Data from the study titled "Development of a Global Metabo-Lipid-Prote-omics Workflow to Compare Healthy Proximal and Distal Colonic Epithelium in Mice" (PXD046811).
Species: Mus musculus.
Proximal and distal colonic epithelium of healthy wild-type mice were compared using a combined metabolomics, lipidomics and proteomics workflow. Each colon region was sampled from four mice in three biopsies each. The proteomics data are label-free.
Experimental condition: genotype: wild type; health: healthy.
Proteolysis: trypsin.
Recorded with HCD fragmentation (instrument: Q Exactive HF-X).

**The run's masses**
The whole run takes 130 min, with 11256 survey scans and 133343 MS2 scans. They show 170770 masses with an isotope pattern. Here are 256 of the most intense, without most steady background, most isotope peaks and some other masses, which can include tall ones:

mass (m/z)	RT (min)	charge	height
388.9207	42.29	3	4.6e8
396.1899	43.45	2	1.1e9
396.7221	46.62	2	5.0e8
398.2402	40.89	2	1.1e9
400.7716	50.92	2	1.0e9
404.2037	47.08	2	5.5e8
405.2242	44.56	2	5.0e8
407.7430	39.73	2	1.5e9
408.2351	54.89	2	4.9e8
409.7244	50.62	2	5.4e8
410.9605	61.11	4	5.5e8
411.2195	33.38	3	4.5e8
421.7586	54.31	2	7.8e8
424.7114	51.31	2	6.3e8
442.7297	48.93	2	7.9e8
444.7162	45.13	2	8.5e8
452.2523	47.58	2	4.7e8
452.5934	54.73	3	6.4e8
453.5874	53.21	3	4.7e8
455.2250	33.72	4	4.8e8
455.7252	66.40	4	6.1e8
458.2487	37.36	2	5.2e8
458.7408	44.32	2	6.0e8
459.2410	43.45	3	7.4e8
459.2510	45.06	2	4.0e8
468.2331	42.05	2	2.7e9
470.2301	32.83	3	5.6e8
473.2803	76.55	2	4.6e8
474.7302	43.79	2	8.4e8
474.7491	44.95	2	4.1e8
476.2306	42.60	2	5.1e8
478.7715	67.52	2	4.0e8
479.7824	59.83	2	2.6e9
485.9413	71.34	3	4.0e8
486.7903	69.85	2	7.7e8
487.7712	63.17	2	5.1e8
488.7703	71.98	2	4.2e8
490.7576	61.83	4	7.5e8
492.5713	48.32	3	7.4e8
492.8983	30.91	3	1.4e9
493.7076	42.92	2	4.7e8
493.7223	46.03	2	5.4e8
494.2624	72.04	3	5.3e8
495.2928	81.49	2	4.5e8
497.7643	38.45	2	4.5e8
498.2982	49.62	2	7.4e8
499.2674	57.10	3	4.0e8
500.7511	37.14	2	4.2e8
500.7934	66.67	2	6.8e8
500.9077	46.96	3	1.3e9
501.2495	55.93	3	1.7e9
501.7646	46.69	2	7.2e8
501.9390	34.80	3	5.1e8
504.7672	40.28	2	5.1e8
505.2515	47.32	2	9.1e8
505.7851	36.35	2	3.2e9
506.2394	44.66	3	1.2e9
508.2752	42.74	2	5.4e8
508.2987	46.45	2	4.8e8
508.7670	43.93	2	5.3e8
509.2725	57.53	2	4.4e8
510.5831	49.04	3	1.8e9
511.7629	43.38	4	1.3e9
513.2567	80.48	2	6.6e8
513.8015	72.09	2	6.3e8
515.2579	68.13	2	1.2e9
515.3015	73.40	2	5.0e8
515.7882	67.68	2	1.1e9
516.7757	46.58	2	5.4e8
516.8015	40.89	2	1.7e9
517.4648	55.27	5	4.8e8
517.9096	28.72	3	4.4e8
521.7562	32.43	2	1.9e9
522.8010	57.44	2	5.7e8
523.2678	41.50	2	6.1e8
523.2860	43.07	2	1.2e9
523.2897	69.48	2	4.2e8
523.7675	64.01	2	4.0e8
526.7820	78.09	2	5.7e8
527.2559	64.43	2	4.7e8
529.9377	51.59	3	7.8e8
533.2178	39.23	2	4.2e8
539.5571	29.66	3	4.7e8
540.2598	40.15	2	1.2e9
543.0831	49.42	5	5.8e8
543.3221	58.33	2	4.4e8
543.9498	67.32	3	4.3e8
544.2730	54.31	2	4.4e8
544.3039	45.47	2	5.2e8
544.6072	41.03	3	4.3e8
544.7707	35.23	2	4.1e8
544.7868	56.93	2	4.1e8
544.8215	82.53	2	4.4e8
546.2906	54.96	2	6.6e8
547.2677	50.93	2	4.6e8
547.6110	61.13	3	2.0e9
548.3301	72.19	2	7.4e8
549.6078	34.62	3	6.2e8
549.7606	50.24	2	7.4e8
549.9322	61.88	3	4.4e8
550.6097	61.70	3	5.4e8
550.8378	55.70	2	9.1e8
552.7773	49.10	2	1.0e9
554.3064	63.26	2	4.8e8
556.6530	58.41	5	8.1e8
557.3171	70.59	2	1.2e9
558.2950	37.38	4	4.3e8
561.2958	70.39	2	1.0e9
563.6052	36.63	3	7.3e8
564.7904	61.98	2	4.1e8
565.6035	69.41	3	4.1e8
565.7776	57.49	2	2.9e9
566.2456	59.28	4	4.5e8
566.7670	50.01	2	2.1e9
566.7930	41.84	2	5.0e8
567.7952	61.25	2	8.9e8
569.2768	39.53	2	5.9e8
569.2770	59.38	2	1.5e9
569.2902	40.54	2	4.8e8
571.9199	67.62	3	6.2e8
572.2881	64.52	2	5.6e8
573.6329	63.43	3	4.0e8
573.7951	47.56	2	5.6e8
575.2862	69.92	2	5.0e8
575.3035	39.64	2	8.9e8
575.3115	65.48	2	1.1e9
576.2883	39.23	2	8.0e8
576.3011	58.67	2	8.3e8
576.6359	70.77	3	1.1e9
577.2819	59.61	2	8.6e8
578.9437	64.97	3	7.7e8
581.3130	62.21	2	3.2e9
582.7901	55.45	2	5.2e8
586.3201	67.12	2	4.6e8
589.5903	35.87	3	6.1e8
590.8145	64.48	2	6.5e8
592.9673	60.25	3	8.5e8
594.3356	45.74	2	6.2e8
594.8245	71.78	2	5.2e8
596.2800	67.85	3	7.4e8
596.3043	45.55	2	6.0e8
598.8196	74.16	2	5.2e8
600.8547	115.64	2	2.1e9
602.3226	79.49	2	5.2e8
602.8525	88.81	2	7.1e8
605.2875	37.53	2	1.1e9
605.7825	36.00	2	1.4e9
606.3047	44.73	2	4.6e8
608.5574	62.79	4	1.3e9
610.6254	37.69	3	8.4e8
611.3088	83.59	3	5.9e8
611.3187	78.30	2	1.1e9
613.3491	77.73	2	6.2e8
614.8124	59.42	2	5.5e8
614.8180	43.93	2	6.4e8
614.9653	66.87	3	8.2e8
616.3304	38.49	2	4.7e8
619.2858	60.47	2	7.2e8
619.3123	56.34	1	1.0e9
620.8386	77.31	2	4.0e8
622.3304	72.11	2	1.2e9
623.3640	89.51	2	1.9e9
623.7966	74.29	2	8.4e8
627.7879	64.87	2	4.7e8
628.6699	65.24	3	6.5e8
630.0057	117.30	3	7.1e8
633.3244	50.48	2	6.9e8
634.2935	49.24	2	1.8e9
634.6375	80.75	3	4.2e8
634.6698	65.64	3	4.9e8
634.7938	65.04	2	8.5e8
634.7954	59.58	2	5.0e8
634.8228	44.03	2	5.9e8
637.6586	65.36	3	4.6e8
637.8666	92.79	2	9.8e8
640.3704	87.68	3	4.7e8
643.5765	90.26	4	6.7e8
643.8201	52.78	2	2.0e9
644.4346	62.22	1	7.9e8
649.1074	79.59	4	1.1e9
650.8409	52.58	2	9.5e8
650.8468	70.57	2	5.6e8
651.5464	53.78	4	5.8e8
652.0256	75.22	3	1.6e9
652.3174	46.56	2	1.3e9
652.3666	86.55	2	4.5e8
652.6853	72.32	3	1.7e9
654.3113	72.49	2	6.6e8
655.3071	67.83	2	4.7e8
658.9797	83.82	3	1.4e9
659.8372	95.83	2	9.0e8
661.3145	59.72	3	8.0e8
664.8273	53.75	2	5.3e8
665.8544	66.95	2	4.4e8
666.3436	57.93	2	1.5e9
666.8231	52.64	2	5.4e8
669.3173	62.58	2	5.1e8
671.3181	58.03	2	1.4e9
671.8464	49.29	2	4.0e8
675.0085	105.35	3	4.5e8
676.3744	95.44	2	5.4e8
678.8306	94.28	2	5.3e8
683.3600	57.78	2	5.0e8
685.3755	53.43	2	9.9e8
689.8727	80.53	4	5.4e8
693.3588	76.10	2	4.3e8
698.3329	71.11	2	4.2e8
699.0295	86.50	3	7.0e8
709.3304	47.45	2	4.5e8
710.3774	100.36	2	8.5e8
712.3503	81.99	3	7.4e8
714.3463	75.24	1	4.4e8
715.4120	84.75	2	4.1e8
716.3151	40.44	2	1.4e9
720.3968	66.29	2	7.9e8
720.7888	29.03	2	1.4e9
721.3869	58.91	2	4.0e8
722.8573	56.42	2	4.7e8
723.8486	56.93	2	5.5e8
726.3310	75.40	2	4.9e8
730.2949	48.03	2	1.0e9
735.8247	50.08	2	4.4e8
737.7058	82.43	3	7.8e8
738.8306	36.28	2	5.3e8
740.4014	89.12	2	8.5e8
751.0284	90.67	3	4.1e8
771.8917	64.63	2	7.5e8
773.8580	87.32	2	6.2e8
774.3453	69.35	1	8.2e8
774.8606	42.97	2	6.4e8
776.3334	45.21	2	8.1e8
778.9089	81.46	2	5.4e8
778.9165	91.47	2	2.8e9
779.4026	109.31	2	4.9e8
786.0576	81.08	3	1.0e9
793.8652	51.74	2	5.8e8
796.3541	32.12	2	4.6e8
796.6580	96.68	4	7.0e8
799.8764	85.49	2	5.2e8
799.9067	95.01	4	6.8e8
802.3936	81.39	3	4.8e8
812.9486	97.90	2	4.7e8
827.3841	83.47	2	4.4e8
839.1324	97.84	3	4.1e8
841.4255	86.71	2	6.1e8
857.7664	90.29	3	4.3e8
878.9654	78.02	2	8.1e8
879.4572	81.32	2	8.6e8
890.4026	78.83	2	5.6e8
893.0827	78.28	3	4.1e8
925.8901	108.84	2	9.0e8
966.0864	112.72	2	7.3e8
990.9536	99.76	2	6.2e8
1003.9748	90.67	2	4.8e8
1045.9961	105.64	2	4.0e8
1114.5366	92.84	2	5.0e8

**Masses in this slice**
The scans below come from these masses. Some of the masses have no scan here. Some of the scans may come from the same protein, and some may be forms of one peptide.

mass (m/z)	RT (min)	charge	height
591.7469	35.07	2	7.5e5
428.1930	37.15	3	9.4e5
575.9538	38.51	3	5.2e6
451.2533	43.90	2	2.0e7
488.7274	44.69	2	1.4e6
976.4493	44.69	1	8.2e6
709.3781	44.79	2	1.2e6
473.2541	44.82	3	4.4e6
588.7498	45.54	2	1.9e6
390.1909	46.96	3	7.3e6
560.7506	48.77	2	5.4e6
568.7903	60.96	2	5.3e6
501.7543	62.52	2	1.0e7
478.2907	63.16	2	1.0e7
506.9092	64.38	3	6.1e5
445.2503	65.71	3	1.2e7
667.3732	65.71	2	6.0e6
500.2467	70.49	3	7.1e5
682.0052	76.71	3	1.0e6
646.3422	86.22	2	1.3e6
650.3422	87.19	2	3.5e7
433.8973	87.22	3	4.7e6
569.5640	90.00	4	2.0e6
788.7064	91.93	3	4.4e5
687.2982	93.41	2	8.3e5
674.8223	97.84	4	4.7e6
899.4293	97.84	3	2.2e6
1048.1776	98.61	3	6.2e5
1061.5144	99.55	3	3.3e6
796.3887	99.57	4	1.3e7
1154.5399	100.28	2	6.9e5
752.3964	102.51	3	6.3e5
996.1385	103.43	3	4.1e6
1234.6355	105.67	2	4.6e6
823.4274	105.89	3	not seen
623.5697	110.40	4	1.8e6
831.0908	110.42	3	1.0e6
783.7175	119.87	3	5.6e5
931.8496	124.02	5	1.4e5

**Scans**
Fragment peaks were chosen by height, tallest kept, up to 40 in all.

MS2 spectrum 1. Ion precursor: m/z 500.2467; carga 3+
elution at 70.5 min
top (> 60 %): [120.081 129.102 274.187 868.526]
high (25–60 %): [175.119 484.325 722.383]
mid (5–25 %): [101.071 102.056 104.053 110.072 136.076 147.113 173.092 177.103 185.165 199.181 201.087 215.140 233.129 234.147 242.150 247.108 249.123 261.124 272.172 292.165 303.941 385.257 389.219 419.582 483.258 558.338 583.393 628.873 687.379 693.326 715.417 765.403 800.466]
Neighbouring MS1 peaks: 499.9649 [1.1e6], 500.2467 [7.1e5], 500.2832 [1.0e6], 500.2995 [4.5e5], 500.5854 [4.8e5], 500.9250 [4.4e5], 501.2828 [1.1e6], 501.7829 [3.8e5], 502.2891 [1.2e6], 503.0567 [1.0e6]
Top candidate: IPKVEMSDMSFSK (high, 90%)
Source protein: Beta-2-microglobulin (B2m, P01887)
Identified fragments: imm E (102.056); imm M (104.053); imm F (120.081); y1-H2O (129.102); y1 (147.113); y2 (234.147); y12^2 (693.326)

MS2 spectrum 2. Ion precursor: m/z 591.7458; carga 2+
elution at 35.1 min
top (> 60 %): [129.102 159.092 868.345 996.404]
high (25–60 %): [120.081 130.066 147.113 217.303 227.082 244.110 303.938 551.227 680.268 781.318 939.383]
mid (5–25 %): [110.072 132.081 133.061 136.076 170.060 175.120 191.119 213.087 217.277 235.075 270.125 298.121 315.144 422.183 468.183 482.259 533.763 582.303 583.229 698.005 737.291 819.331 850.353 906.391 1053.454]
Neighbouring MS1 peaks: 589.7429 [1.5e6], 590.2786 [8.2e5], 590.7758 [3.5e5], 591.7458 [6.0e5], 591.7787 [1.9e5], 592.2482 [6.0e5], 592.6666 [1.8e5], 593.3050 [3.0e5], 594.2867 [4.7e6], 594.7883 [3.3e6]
Top candidate: WGASTEEC[Carbamidomethyl]SR (very high, 99%)
Source protein: Kinase suppressor of Ras 1 (Ksr1, Q61097)
Identified fragments: imm W (159.092); y1 (175.120); b2 (244.110); b3 (315.144); y3 (422.183); y4 (551.227); prec-NH3^2 (583.229); y5 (680.268); y6 (781.318); y7-H2O (850.353); y7 (868.345); y8 (939.383); y9 (996.404)

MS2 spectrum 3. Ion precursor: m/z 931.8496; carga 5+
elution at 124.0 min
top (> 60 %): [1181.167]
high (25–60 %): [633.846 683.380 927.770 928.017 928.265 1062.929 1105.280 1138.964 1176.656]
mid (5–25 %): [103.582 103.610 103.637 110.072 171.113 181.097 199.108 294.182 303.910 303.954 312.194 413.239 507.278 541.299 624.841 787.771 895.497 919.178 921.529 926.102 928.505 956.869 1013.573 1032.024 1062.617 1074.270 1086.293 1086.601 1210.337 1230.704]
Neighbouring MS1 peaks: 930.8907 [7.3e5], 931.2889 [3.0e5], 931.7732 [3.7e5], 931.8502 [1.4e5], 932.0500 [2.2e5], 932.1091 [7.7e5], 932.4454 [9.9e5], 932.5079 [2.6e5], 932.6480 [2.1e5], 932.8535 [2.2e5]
Top candidate: SVNDLRQEEC[Carbamidomethyl]KYWHYDENLLTSSVVIVFHNEGWSTLMR (low, 60%)
Source protein: N-acetylgalactosaminyltransferase 7 (Galnt7, Q80VA0), if the peptide is right
Identified fragments: imm H (110.072); b22^3 (927.770); y18^2 (1032.024)

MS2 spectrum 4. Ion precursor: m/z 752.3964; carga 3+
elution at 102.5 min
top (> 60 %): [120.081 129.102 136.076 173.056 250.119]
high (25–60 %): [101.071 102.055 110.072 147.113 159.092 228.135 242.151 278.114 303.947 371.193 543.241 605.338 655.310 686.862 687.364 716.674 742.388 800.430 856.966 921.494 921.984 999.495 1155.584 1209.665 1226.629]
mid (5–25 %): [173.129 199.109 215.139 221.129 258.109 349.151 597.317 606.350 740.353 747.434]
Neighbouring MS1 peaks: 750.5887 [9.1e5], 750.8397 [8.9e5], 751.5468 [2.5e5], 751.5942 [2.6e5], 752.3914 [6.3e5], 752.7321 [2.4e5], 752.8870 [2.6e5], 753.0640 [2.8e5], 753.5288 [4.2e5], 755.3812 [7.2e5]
Top candidate: not identified

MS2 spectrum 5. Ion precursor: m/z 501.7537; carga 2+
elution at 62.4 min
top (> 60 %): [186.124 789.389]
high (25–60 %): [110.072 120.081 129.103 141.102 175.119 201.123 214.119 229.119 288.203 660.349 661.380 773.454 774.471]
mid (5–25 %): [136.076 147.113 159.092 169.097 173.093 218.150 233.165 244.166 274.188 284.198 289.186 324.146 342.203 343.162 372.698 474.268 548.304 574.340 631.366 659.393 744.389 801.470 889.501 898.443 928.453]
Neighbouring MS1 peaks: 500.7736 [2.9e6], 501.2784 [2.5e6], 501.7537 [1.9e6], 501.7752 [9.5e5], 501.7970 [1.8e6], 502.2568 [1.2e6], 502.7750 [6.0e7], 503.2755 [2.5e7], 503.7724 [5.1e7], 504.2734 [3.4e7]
Top candidate: NVEWGEIR (very high, 99%)
Source protein: N-acetylgalactosaminyltransferase 7 (Galnt7, Q80VA0)
Identified fragments: imm W (159.092); y1 (175.119); a2 (186.124); b2 (214.119); y2 (288.203); b3 (343.162); y4 (474.268); y5 (660.349); y6 (789.389)

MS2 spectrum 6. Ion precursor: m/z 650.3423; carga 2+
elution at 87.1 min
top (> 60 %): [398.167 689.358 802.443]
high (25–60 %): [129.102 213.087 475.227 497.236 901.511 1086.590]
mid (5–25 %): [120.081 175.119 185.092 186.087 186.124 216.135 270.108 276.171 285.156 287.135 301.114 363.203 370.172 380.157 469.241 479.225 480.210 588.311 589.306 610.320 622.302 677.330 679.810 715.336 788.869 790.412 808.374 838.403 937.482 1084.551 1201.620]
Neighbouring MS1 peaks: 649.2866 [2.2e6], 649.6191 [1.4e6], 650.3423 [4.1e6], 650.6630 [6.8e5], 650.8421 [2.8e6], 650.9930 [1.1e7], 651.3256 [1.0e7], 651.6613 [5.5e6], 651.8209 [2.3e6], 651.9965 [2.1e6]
Top candidate: SKFFIEEMIR (high, 90%)
Source protein: UDP-glucose 4-epimerase (Gale, Q8R059)
Identified fragments: imm F (120.081); y1 (175.119); b2 (216.135); b3 (363.203); y7^2 (469.241); y5 (677.330); y6 (790.412); y7 (937.482); y8 (1084.551)

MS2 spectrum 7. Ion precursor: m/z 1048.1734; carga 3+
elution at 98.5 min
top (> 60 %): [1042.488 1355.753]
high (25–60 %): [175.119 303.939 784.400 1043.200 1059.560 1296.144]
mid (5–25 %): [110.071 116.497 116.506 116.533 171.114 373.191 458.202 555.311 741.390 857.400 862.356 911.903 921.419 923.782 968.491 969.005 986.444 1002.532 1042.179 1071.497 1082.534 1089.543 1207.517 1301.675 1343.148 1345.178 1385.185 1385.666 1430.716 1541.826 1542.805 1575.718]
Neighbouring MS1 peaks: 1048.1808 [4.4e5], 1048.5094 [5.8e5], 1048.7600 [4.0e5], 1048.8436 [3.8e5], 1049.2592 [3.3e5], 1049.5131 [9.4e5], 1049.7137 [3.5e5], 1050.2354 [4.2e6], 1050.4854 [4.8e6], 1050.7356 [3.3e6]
Top candidate: REGDVAAC[Carbamidomethyl]YANPSLAHEELGWTAALGLDR (high, 90%)
Source protein: UDP-glucose 4-epimerase (Gale, Q8R059)
Identified fragments: imm H (110.071); y1 (175.119); b4 (458.202); y14^2 (784.400); b17^2 (921.419); y18^2 (968.491); y9 (1002.532); prec-H2O^3 (1042.179); b19^2 (1042.488); y10 (1059.560); b11 (1207.517); y12 (1301.675); y25^2 (1343.148); y13 (1430.716); b15 (1575.718)
Probable co-eluting peptide: LLEQAWPLSEAQVQASVVK, charge 2, m/z 1048.58; its peaks: b5 (555.311); b6 (741.390); y13 (1355.753); y14 (1541.826)

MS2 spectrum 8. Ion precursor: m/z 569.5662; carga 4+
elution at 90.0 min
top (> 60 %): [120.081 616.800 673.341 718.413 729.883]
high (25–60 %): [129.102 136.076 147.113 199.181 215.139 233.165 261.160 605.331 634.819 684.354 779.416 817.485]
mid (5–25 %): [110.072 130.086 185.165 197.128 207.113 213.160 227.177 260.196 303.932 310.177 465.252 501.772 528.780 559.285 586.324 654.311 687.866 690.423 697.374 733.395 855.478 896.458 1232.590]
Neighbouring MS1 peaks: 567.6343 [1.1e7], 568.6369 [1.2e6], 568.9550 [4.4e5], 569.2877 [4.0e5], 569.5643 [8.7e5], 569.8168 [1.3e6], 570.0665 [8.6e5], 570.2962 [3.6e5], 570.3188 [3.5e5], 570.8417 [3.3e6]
Top candidate: KYLAEIVLIDDFSNKEHLK (very high, 99%)
Source protein: N-acetylgalactosaminyltransferase 7 (Galnt7, Q80VA0)
Identified fragments: imm H (110.072); imm F (120.081); y1-H2O (129.102); y1-NH3 (130.086); imm Y (136.076); y1 (147.113); internal IV-CO (185.165); internal LI-CO (199.181); internal IV (213.160); internal LI (227.177); y2 (260.196); y8^2 (501.772); y9^2 (559.285); b5 (605.331); y10^2 (616.800); y11^2 (673.341); a6 (690.423); b6 (718.413); y12^2 (729.883); y13^2 (779.416); b7 (817.485); y7 (855.478); y10 (1232.590)

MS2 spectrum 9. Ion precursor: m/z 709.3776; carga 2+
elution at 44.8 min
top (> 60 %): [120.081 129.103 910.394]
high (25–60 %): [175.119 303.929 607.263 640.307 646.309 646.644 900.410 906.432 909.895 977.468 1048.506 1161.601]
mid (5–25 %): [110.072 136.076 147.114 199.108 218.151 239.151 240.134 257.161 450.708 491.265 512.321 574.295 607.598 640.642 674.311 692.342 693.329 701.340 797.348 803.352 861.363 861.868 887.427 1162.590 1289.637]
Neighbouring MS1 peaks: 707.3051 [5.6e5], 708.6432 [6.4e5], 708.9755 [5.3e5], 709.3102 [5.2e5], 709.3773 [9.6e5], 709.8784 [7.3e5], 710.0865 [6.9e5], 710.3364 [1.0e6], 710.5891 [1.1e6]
Top candidate: KQLAAGGVSDC[Carbamidomethyl]LAK (very high, 99%)
Source protein: Plasminogen (Plg, P20918)
Identified fragments: y1-H2O (129.103); y1 (147.114); y2 (218.151); b2-H2O (239.151); b2-NH3 (240.134); b2 (257.161); y4 (491.265); b5 (512.321); y6 (693.329); y9 (906.432); y10 (977.468); y11 (1048.506); y12 (1161.601); y13 (1289.637)

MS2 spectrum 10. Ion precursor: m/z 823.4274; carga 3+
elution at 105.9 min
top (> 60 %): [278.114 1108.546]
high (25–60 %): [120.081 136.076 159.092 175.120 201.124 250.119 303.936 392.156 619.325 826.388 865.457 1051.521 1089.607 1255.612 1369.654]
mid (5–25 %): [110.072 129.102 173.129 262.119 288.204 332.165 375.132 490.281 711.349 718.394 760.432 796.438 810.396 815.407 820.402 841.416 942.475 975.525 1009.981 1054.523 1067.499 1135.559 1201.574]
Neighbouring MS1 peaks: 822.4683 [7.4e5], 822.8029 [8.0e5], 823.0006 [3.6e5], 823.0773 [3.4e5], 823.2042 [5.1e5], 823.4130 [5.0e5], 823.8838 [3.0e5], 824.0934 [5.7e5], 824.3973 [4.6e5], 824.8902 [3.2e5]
Top candidate: IGEDPQGIPNNLMPYVSQVAIGR (low, 60%)
Source protein: UDP-glucose 4-epimerase (Gale, Q8R059), if the peptide is right
Identified fragments: imm Y (136.076); y1 (175.120); b8 (810.396); y9-NH3 (975.525); y10 (1089.607); b11 (1135.559)

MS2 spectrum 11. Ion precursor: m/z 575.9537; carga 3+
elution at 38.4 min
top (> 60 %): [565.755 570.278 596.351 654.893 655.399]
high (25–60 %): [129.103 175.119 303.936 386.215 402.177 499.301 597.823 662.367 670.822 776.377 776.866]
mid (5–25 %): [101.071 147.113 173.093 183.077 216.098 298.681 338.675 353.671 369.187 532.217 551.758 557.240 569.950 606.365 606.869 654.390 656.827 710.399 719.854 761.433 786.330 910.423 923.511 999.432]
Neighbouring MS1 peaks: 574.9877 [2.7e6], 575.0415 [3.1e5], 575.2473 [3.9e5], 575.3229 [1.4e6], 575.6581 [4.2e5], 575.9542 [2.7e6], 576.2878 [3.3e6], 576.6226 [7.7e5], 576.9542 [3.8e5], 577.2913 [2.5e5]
Top candidate: MREDRDVNNPLPNR (very high, 99%)
Source protein: N-acetylgalactosaminyltransferase 7 (Galnt7, Q80VA0)
Identified fragments: y1 (175.119); y5^2 (298.681); y3-NH3 (369.187); y3 (386.215); b6^2 (402.177); y4 (499.301); b4 (532.217); b9-NH3^2 (557.240); b9^2 (565.755); prec-H2O^3 (569.950); prec-NH3^3 (570.278); y5 (596.351); y10^2 (597.823); b11^2 (670.822); y6 (710.399); y12^2 (719.854); b13^2 (776.377); b6-NH3 (786.330); y8 (923.511); b8-NH3 (999.432)

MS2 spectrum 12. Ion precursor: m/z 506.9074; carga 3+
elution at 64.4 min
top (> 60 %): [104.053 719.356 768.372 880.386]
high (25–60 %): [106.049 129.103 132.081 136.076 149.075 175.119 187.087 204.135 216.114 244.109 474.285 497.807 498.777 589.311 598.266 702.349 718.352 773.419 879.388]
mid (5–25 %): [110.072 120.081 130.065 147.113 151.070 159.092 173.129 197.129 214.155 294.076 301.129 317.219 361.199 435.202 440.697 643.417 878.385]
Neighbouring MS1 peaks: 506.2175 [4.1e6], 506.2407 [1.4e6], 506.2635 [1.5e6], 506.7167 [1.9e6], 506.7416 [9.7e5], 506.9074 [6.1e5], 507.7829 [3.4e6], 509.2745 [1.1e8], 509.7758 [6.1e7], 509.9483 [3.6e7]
Top candidate: KC[Carbamidomethyl]QSWAAMFPHR (low, 55%)
Source protein: Plasminogen (Plg, P20918), if the peptide is right
Identified fragments: imm M (104.053); imm H (110.072); imm F (120.081); imm W (159.092); y1 (175.119)
Probable co-eluting peptide: GWGLYC[Carbamidomethyl]AGK, charge 2, m/z 506.24; its peaks: y1 (147.113); y2 (204.135); b2 (244.109); b3 (301.129); y4 (435.202); y5 (598.266); y7 (768.372)

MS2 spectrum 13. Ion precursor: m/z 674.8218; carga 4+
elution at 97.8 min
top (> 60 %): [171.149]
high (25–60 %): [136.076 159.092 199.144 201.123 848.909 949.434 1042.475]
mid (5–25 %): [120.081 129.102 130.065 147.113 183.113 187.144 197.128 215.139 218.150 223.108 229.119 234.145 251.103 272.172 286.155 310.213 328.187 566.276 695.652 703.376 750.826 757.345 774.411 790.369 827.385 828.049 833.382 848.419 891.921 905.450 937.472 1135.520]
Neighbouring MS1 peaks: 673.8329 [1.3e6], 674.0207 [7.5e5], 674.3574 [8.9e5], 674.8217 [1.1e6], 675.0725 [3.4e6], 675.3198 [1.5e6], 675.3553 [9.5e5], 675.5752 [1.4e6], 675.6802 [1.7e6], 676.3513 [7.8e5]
Top candidate: VVEVWWDEYKDYFYASRPESK (very high, 99%)
Source protein: N-acetylgalactosaminyltransferase 7 (Galnt7, Q80VA0)
Identified fragments: imm F (120.081); y1-H2O (129.102); imm Y (136.076); y1 (147.113); imm W (159.092); a2 (171.149); b2 (199.144); internal VE-CO (201.123); internal VE (229.119); y2 (234.145); internal VW (286.155); b3 (328.187); y6 (703.376); y17^3 (757.345); y7 (774.411); y18^3 (790.369); y19^3 (833.382); y14^2 (891.921); y8 (937.472); y15^2 (949.434); y16^2 (1042.475); y17^2 (1135.520)

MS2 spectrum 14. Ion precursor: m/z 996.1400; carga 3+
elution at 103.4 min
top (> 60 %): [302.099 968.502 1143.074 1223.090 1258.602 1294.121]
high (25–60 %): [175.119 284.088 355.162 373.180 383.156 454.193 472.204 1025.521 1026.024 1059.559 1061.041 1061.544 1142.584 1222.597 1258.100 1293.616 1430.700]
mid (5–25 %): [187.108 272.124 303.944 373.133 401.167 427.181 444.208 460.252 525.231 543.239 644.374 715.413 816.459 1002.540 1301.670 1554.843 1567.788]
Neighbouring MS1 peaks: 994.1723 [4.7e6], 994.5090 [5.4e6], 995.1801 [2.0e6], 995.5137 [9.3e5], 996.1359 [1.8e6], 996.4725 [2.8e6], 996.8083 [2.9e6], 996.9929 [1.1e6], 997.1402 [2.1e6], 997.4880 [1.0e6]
Compared with scan 7, the neutral mass is about 156.10 Da lighter. Recurring here: scan 7's y1, y9, y10 and y18^2. Shifted by that mass: that scan's b4 to 302.099 (b3 here).
Top candidate: EGDVAAC[Carbamidomethyl]YANPSLAHEELGWTAALGLDR (very high, 99%)
Source protein: UDP-glucose 4-epimerase (Gale, Q8R059)
Identified fragments: y1 (175.119); internal GDV (272.124); b3-H2O (284.088); b3 (302.099); b4-H2O (383.156); b4 (401.167); a5 (444.208); b5-H2O (454.193); y4 (460.252); b5 (472.204); b6-H2O (525.231); b6 (543.239); y6 (644.374); y7 (715.413); y8 (816.459); y18^2 (968.502); y9 (1002.540); y19^2 (1025.521); y19^2 iso1 (1026.024); y10 (1059.559); y20^2 (1061.041); y20^2 iso1 (1061.544); y22^2 (1222.597); y22^2 iso1 (1223.090); y23^2 (1258.100); y23^2 iso1 (1258.602); y24^2 (1293.616); y24^2 iso1 (1294.121); y14 (1567.788)

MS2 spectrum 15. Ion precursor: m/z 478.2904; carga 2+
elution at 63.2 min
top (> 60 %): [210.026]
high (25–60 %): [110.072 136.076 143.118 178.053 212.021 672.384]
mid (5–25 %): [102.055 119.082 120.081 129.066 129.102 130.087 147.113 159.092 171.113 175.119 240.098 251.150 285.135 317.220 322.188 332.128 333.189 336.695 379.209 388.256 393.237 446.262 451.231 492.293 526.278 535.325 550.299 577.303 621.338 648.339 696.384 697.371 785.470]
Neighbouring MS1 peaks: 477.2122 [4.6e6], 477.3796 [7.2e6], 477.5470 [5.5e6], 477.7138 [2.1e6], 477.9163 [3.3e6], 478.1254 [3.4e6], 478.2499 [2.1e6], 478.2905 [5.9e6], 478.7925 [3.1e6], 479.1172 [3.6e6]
Top candidate: AVIHFAGLK (very high, 99%)
Source protein: UDP-glucose 4-epimerase (Gale, Q8R059)
Identified fragments: imm H (110.072); imm F (120.081); internal AG (129.066); y1-H2O (129.102); y1-NH3 (130.087); a2 (143.118); y1 (147.113); b2 (171.113); internal IH (251.150); internal HF (285.135); y3 (317.220); y6^2 (336.695); y4 (388.256); y7^2 (393.237); y5 (535.325); y6 (672.384); b7 (696.384); y7 (785.470)

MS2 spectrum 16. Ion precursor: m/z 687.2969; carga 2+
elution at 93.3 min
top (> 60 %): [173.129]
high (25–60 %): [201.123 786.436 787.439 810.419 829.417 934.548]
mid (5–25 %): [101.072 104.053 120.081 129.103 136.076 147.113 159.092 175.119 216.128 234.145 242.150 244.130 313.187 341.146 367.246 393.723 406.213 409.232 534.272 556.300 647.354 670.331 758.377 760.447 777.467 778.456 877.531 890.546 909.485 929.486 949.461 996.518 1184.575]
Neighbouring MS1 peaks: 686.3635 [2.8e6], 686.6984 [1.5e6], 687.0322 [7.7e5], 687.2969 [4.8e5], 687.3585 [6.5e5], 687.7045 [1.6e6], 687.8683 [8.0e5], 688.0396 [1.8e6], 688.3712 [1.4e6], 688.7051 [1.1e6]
Top candidate: C[Carbamidomethyl]Q[Ammonia-loss]SWAAMFPHR (moderate, 70%)
Source protein: Plasminogen (Plg, P20918), if the peptide is right
Identified fragments: imm M (104.053); imm F (120.081); imm W (159.092); y1 (175.119); y3 (409.232); y4 (556.300); y6 (758.377); y7 (829.417)

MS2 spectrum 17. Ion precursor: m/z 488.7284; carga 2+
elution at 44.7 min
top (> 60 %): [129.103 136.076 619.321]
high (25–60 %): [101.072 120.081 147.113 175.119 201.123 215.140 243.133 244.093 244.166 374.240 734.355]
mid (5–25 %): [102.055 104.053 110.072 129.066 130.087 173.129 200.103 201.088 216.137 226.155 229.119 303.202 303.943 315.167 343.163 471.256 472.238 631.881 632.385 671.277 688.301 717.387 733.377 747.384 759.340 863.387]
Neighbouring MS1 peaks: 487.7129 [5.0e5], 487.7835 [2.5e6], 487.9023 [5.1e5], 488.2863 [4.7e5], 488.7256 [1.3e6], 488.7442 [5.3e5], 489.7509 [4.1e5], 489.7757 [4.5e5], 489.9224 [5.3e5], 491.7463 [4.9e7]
Top candidate: QNPSGFGAQA (high, 90%)
Source protein: UDP-glucose 4-epimerase (Gale, Q8R059)
Identified fragments: a1 (101.072); imm F (120.081); y2-H2O (200.103); y2-NH3 (201.088); b7-NH3 (671.277); b7 (688.301); y8 (734.355); b8 (759.340)

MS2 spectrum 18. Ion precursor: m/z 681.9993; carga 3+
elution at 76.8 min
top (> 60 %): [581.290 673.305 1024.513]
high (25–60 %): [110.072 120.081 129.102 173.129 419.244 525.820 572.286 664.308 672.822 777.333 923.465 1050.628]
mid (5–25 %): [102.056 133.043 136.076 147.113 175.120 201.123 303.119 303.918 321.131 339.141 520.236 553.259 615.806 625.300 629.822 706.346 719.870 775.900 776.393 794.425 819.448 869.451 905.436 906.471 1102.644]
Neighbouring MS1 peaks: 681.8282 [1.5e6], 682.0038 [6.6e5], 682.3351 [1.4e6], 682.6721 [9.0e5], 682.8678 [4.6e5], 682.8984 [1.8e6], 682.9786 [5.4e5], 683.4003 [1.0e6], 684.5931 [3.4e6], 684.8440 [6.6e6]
Top candidate: IAC[Carbamidomethyl]FGSGSC[Carbamidomethyl]PQFLAAATKR selected as M+2 (very low, 35%); alternatively EEARAYSNLGSAYHYRR selected as M+1 (very low, 10%); alternatively IAC[Carbamidomethyl]FGSGSC[Carbamidomethyl]PQ[Deamidated]FLAAATKR selected as M+1 (very low, 5%)
Source protein: Dual E2 ubiquitin-conjugating enzyme/E3 ubiquitin-protein ligase BIRC6 (Birc6, O88738), if the peptide is right
Identified fragments for the leading candidate: imm F (120.081); imm C(cam) (133.043); y1 (175.120); y15^2 (775.900); y10 (1102.644)

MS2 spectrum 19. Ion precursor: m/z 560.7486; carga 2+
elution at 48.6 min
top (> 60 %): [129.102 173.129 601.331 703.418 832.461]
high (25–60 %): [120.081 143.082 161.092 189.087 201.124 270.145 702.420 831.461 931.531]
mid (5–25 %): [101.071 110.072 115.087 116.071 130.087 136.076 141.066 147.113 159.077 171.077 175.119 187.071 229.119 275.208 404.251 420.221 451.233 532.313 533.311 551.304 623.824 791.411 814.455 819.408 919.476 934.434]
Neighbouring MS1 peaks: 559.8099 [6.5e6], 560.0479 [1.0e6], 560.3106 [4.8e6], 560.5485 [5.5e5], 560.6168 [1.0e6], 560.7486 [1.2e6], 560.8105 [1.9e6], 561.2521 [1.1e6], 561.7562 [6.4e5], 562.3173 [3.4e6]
Top candidate: GEDSMPESLR (high, 90%)
Source protein: UDP-glucose 4-epimerase (Gale, Q8R059)
Identified fragments: a2 (159.077); y1 (175.119); b2 (187.071); y5 (601.331); y7 (819.408); y8 (934.434)

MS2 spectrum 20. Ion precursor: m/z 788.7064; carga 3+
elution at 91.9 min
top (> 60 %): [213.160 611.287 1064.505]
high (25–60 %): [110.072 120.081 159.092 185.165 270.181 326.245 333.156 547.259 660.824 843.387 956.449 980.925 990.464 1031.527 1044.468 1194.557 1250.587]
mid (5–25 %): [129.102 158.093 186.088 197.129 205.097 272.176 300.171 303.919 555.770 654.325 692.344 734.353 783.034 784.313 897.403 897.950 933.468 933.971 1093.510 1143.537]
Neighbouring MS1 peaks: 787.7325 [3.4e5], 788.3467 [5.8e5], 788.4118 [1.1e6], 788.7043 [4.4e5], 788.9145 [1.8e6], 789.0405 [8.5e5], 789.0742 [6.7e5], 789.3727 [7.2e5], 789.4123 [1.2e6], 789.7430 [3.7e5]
Top candidate: C[Pyro-carbamidomethyl]LDRSEVLHQVFISTC[Carbamidomethyl]DSSK (very low, 35%)
Source protein: N-acetylgalactosaminyltransferase 7 (Galnt7, Q80VA0), if the peptide is right
Identified fragments: imm H (110.072); imm F (120.081); y1-H2O (129.102); b9^2 (547.259); b10^2 (611.287); b11^2 (660.824); b12^2 (734.353); prec-NH3^3 (783.034); y7 (784.313); y8 (897.403); b8 (956.449); y9 (1044.468); b9 (1093.510); y10 (1143.537)

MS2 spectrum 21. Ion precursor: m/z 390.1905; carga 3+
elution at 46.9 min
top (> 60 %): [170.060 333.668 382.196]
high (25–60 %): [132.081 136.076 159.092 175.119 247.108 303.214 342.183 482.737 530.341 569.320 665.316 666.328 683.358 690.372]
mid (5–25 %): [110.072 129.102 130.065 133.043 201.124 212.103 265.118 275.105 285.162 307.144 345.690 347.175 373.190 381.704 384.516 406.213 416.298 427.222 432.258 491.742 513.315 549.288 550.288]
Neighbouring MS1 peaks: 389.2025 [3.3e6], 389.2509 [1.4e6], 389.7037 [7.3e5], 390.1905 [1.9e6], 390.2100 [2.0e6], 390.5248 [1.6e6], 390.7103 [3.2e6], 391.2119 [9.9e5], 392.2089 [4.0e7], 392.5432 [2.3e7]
Top candidate: WEYC[Carbamidomethyl]NLKR (very high, 99%)
Source protein: Plasminogen (Plg, P20918)
Identified fragments: imm C(cam) (133.043); imm Y (136.076); imm W (159.092); y1 (175.119); y2 (303.214); y5^2 (345.690); prec-NH3^3 (384.516); y3 (416.298); y6^2 (427.222); y7-H2O^2 (482.737); y7^2 (491.742); y4-NH3 (513.315); y4 (530.341); y5 (690.372)

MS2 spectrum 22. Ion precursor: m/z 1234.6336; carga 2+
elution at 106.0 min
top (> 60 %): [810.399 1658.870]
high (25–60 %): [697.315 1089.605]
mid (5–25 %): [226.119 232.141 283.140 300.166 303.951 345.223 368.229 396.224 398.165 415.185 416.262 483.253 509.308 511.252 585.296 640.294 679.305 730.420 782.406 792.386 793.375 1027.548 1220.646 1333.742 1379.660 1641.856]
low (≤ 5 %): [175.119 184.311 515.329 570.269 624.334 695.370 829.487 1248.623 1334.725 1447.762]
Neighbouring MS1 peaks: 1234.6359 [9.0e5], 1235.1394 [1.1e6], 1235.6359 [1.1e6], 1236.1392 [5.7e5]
Top candidate: IGEDPQGIPNNLMPYVSQVAIGR (very high, 99%)
Source protein: UDP-glucose 4-epimerase (Gale, Q8R059)
Identified fragments: y1 (175.119); internal PQ (226.119); y2 (232.141); internal PQG (283.140); y3 (345.223); internal PQGI (396.224); internal DPQG (398.165); b4 (415.185); y4 (416.262); y5 (515.329); internal PNNLM (570.269); b6 (640.294); b7-H2O (679.305); b7 (697.315); y7 (730.420); a8 (782.406); b8-H2O (792.386); b8-NH3 (793.375); b8 (810.399); y8 (829.487); y19^2 (1027.548); y10 (1089.605); y11 (1220.646); b12 (1248.623); y12 (1333.742); b13 (1379.660); y13 (1447.762); y15-NH3 (1641.856); y15 (1658.870)

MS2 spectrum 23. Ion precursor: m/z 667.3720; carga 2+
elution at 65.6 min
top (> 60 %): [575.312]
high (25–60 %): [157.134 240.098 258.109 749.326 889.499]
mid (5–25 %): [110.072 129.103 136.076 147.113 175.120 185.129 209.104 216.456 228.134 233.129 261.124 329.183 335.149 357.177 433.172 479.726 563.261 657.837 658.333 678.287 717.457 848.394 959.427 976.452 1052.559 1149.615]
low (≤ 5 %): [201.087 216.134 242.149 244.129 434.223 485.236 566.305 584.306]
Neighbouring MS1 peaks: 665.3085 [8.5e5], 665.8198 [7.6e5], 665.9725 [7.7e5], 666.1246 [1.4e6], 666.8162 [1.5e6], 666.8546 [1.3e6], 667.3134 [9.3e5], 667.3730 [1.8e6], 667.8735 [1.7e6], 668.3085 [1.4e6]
Top candidate: ALPYGDISELKK (high, 90%)
Source protein: N-acetylgalactosaminyltransferase 7 (Galnt7, Q80VA0)
Identified fragments: y1-H2O (129.103); imm Y (136.076); y1 (147.113); a2 (157.134); b2 (185.129); internal PYGD (433.172); y10-H2O^2 (566.305); y10^2 (575.312); y6 (717.457); y8 (889.499); y9 (1052.559); y10 (1149.615)

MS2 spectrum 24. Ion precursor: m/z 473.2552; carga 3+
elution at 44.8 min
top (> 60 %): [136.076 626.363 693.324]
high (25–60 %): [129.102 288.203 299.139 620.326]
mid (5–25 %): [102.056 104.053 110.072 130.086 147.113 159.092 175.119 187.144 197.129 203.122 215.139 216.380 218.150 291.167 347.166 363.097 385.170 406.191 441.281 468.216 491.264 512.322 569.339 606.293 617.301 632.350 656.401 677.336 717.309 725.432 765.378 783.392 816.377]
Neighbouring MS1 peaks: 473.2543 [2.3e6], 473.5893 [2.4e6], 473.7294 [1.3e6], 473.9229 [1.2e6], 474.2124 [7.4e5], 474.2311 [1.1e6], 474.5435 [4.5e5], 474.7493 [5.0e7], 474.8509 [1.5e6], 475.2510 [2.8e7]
The same neutral mass as scan 9, in a different charge state and at about the same time. Shared peaks include that scan's b5, y1, y2, y4 and y6.
Top candidate: KQLAAGGVSDC[Carbamidomethyl]LAK (very high, 99%)
Source protein: Plasminogen (Plg, P20918)
Identified fragments: y1-H2O (129.102); y1-NH3 (130.086); y1 (147.113); y2 (218.150); y6^2 (347.166); internal SDC[Carbamidomethyl] (363.097); b4 (441.281); y4 (491.264); b5 (512.322); b6 (569.339); y5 (606.293); b7 (626.363); y6 (693.324); b8 (725.432)

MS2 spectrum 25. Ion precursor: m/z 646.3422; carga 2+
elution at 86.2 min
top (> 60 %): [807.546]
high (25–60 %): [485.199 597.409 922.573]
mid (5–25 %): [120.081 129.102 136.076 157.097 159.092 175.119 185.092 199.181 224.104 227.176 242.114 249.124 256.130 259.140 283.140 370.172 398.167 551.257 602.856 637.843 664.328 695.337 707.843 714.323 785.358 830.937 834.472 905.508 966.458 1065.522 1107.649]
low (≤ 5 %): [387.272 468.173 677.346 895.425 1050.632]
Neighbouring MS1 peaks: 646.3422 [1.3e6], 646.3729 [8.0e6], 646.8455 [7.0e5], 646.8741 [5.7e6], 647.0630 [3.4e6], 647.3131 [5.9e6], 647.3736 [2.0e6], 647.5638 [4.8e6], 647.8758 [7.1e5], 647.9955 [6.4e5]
Top candidate: SPAMAGGLFAIEK (high, 90%)
Source protein: N-acetylgalactosaminyltransferase 7 (Galnt7, Q80VA0)
Identified fragments: imm F (120.081); y1-H2O (129.102); a2 (157.097); b2 (185.092); b3 (256.130); y8 (834.472); y9 (905.508)
Probable co-eluting peptide: AHDGGIYAISWSPDSTHLLSASGDK, charge 4, m/z 647.06; its peaks: b6 (551.257); y7 (677.346); b7 (714.323); b8 (785.358)

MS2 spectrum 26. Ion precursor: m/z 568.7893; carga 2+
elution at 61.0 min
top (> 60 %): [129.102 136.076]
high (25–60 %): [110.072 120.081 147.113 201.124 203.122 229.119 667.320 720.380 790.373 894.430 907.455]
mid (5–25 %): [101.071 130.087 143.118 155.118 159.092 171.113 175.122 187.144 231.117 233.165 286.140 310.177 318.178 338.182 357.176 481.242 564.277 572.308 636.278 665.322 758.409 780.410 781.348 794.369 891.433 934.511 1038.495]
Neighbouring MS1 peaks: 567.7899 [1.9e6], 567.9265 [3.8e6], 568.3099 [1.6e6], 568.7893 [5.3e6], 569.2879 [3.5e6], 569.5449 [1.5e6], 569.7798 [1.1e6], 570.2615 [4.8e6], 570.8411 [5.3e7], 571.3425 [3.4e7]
Top candidate: VEQLWYNGK (very high, 99%)
Source protein: Diamine oxidase [copper-containing] (Aoc1, Q8JZQ5)
Identified fragments: imm Q (101.071); y1-H2O (129.102); y1-NH3 (130.087); imm Y (136.076); y1 (147.113); imm W (159.092); a2 (201.124); b2 (229.119); y3 (318.178); b3 (357.176); y4 (481.242); y5 (667.320); y6 (780.410); y7-NH3 (891.433)

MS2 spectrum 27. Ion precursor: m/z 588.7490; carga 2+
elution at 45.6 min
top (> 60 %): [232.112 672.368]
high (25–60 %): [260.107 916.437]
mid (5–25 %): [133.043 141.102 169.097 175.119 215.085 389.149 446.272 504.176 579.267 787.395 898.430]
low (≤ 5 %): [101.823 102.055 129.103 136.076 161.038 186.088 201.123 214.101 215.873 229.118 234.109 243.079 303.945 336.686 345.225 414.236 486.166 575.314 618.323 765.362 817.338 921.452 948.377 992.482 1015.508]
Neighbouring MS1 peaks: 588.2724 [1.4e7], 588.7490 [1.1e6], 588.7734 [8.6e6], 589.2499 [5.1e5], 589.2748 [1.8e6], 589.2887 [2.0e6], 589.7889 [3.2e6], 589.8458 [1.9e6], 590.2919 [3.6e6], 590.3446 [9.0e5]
Top candidate: VEMSDM[Oxidation]SFSK (low, 55%)
Source protein: Beta-2-microglobulin (B2m, P01887), if the peptide is right
Identified fragments: imm E (102.055); y1-H2O (129.103); a2 (201.123); b2 (229.118); y7 (817.338); y8 (948.377)
Probable co-eluting peptide: C[Carbamidomethyl]VEDPETGLR, charge 2, m/z 588.27; its peaks: y1 (175.119); b2 (260.107); y3 (345.225); b3 (389.149); y4 (446.272); b4 (504.176); y5 (575.314); y6 (672.368); y7 (787.395); y8 (916.437); y9 (1015.508)

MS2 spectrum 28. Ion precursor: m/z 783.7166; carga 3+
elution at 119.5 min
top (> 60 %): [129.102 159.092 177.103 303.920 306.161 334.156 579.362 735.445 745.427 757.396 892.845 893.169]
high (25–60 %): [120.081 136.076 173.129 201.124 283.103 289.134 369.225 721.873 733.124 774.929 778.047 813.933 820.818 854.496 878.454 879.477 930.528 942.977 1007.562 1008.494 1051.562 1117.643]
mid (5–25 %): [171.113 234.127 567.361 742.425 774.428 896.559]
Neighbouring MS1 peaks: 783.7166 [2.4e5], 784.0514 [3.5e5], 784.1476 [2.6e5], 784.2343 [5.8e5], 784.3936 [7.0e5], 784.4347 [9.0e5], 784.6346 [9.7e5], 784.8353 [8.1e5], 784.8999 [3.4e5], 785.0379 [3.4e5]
Top candidate: WFMEEIAYDITAHYPLPPR (very high, 99%)
Source protein: N-acetylgalactosaminyltransferase 7 (Galnt7, Q80VA0)
Identified fragments: imm F (120.081); imm Y (136.076); imm W (159.092); a2 (306.161); b2 (334.156); y3 (369.225); y5 (579.362); y12^2 (721.873); y6 (742.425); y13^2 (757.396); prec-NH3^3 (778.047); y14^2 (813.933); y15^2 (878.454); y7 (879.477); y16^2 (942.977); y17^2 (1008.494); y9 (1051.562)

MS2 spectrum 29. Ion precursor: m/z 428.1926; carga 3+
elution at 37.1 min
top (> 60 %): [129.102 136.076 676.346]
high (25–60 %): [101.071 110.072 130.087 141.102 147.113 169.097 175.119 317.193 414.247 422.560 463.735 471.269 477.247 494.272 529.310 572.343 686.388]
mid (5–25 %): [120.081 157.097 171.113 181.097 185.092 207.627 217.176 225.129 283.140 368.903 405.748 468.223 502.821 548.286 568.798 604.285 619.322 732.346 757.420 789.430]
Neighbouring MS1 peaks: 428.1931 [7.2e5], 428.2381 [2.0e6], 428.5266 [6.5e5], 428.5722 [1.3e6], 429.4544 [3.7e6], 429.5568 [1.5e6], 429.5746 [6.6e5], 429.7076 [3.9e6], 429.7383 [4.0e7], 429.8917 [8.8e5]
Top candidate: YC[Carbamidomethyl]NLQEYHR (high, 90%)
Source protein: Interferon-induced protein with tetratricopeptide repeats 3 (Ifit3, Q64345)
Identified fragments: imm Q (101.071); imm H (110.072); imm Y (136.076); y1 (175.119); y4 (604.285); y5 (732.346)
Probable co-eluting peptide: KEVHLGAC[Carbamidomethyl]GALK, charge 3, m/z 428.24; its peaks: y1 (147.113); b4 (494.272); y5 (548.286); y6 (619.322); y7 (676.346); y8 (789.430)

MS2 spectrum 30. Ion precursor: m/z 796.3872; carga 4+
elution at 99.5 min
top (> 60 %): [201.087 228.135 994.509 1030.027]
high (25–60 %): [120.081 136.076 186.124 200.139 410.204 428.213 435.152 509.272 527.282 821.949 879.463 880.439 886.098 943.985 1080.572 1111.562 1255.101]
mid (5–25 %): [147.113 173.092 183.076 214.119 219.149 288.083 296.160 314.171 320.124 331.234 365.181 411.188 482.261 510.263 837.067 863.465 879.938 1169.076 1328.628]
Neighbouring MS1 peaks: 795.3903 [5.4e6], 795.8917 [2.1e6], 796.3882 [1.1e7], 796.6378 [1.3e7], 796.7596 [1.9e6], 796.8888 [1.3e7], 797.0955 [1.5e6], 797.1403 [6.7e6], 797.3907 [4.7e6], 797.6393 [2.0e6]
Top candidate: EALNVFGDDYATEDGTGVRDYIHVVDLAK (very high, 99%)
Source protein: UDP-glucose 4-epimerase (Gale, Q8R059)
Identified fragments: imm F (120.081); imm Y (136.076); y1 (147.113); a2 (173.092); b2-H2O (183.076); internal NV-CO (186.124); y2-H2O (200.139); b2 (201.087); internal NV (214.119); internal LN (228.135); internal GDD (288.083); b3-H2O (296.160); b3 (314.171); internal FGD (320.124); y3 (331.234); b4-H2O (410.204); b4-NH3 (411.188); b4 (428.213); internal FGDD (435.152); b5-H2O (509.272); b5 (527.282); y15^2 (821.949); y23^3 (837.067); y16^2 (879.463); y24^3 (886.098); y17^2 (943.985); y18^2 (994.509); y19^2 (1030.027); y20^2 (1111.562); y21^2 (1169.076); y23^2 (1255.101); y24^2 (1328.628)

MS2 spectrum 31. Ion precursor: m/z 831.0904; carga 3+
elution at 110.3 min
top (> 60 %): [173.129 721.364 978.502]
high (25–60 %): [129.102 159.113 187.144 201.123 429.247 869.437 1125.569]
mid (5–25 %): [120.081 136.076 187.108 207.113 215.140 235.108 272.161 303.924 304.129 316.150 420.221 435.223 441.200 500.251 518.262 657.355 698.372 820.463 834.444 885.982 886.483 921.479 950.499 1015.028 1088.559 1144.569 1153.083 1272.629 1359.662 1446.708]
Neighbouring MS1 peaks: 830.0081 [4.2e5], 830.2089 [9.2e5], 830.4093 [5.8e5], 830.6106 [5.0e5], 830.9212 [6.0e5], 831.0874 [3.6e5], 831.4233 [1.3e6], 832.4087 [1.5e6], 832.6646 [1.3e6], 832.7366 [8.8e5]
Top candidate: SVEFEEMDILDQAALQHLFKK (high, 90%)
Source protein: UDP-glucose 4-epimerase (Gale, Q8R059)
Identified fragments: imm F (120.081); y1-H2O (129.102); a2 (159.113); b2 (187.108); b3 (316.150); y14^2 (820.463); y15^2 (885.982); y15^2 iso1 (886.483); y16^2 (950.499); y17^2 (1015.028); y18^2 (1088.559); y19-NH3^2 (1144.569); y19^2 (1153.083)
Probable co-eluting peptide: TLSSFFGSLPGFSSAR, charge 2, m/z 830.92; its peaks: b2 (215.140); y4 (420.221); y7 (721.364); y8 (834.444); y9 (921.479); y10 (978.502); y11 (1125.569); y12 (1272.629); y13 (1359.662); y14 (1446.708)

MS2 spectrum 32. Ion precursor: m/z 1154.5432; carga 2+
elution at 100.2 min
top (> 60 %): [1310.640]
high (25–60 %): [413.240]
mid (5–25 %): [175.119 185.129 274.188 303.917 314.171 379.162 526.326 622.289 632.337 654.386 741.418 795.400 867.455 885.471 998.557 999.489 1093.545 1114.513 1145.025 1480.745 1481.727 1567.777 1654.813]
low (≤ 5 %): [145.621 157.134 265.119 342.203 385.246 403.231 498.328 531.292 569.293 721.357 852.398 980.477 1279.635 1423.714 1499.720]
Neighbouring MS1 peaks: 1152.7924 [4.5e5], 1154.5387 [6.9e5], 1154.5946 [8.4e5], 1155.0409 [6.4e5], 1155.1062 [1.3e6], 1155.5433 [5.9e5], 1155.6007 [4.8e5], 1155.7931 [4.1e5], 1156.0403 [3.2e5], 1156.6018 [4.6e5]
Top candidate: TYNLGTGTGYSVLQMVQAM[Oxidation]EK selected as M+1 (moderate, 65%); alternatively TYN[Deamidated]LGTGTGYSVLQMVQAM[Oxidation]EK (very low, 25%)
A deamidated peptide is hard to tell from a heavier isotope of the unmodified one.
Source protein: UDP-glucose 4-epimerase (Gale, Q8R059)
Identified fragments for the leading candidate: b2 (265.119); b3 (379.162); y5 (622.289); y6 (721.357); y7 (852.398); y9 (1093.545); y11 (1279.635); b13-NH3 (1310.640); y13-H2O (1481.727); y13 (1499.720)

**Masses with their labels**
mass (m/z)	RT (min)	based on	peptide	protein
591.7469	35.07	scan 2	WGASTEEC[Carbamidomethyl]SR	Ksr1
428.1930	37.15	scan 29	YC[Carbamidomethyl]NLQEYHR	Ifit3
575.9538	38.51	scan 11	MREDRDVNNPLPNR	Galnt7
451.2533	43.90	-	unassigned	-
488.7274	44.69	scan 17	QNPSGFGAQA	Gale
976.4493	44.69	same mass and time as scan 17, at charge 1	QNPSGFGAQA	Gale
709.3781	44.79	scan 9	KQLAAGGVSDC[Carbamidomethyl]LAK	Plg
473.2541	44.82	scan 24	KQLAAGGVSDC[Carbamidomethyl]LAK	Plg
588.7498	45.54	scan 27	VEMSDM[Oxidation]SFSK (uncertain)	B2m, if the peptide is right
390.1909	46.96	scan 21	WEYC[Carbamidomethyl]NLKR	Plg
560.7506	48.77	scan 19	GEDSMPESLR	Gale
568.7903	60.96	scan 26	VEQLWYNGK	Aoc1
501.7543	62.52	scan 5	NVEWGEIR	Galnt7
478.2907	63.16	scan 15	AVIHFAGLK	Gale
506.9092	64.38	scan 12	KC[Carbamidomethyl]QSWAAMFPHR (uncertain)	Plg, if the peptide is right
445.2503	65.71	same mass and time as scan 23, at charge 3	ALPYGDISELKK	Galnt7
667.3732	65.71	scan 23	ALPYGDISELKK	Galnt7
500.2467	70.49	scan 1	IPKVEMSDMSFSK	B2m
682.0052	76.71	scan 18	IAC[Carbamidomethyl]FGSGSC[Carbamidomethyl]PQFLAAATKR selected as M+2 (only a guess)	Birc6, if the peptide is right
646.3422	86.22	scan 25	SPAMAGGLFAIEK	Galnt7
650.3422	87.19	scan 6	SKFFIEEMIR	Gale
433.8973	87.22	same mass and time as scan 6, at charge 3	SKFFIEEMIR	Gale
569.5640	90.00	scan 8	KYLAEIVLIDDFSNKEHLK	Galnt7
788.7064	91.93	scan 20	C[Pyro-carbamidomethyl]LDRSEVLHQVFISTC[Carbamidomethyl]DSSK (only a guess)	Galnt7, if the peptide is right
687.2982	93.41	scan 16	C[Carbamidomethyl]Q[Ammonia-loss]SWAAMFPHR (uncertain)	Plg, if the peptide is right
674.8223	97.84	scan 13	VVEVWWDEYKDYFYASRPESK	Galnt7
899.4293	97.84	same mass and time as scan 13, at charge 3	VVEVWWDEYKDYFYASRPESK	Galnt7
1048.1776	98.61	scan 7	REGDVAAC[Carbamidomethyl]YANPSLAHEELGWTAALGLDR	Gale
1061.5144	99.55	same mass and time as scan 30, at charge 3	EALNVFGDDYATEDGTGVRDYIHVVDLAK	Gale
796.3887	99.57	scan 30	EALNVFGDDYATEDGTGVRDYIHVVDLAK	Gale
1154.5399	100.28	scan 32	TYNLGTGTGYSVLQMVQAM[Oxidation]EK selected as M+1 (uncertain)	Gale
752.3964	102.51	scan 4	unassigned	-
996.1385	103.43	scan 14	EGDVAAC[Carbamidomethyl]YANPSLAHEELGWTAALGLDR	Gale
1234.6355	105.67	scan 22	IGEDPQGIPNNLMPYVSQVAIGR	Gale
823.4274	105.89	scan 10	IGEDPQGIPNNLMPYVSQVAIGR (uncertain)	Gale, if the peptide is right
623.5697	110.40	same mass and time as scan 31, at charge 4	SVEFEEMDILDQAALQHLFKK	Gale
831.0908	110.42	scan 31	SVEFEEMDILDQAALQHLFKK	Gale
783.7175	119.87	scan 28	WFMEEIAYDITAHYPLPPR	Galnt7
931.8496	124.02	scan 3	SVNDLRQEEC[Carbamidomethyl]KYWHYDENLLTSSVVIVFHNEGWSTLMR (uncertain)	Galnt7, if the peptide is right

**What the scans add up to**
- Scans 5, 8, 11, 13, 23, 25 and 28: 7 peptides of N-acetylgalactosaminyltransferase 7 (Galnt7, Q80VA0). These scans cover residues 41-54, 237-255, 384-396, 468-500 and 512-538 of its 657 residues. Scans 3 and 20 may belong here too.
- Scans 6, 7, 14, 15, 17, 19, 22, 30, 31 and 32: 10 peptides of UDP-glucose 4-epimerase (Gale, Q8R059). These scans cover residues 40-49, 58-78, 83-91, 159-168, 196-218, 220-248, 265-285, 299-327 and 338-347 of its 347 residues. Scan 10 may belong here too.
- Scans 9, 21 and 24: 2 peptides of Plasminogen (Plg, P20918). These scans cover residues 39-52 and 446-453 of its 812 residues. Scans 12 and 16 may belong here too.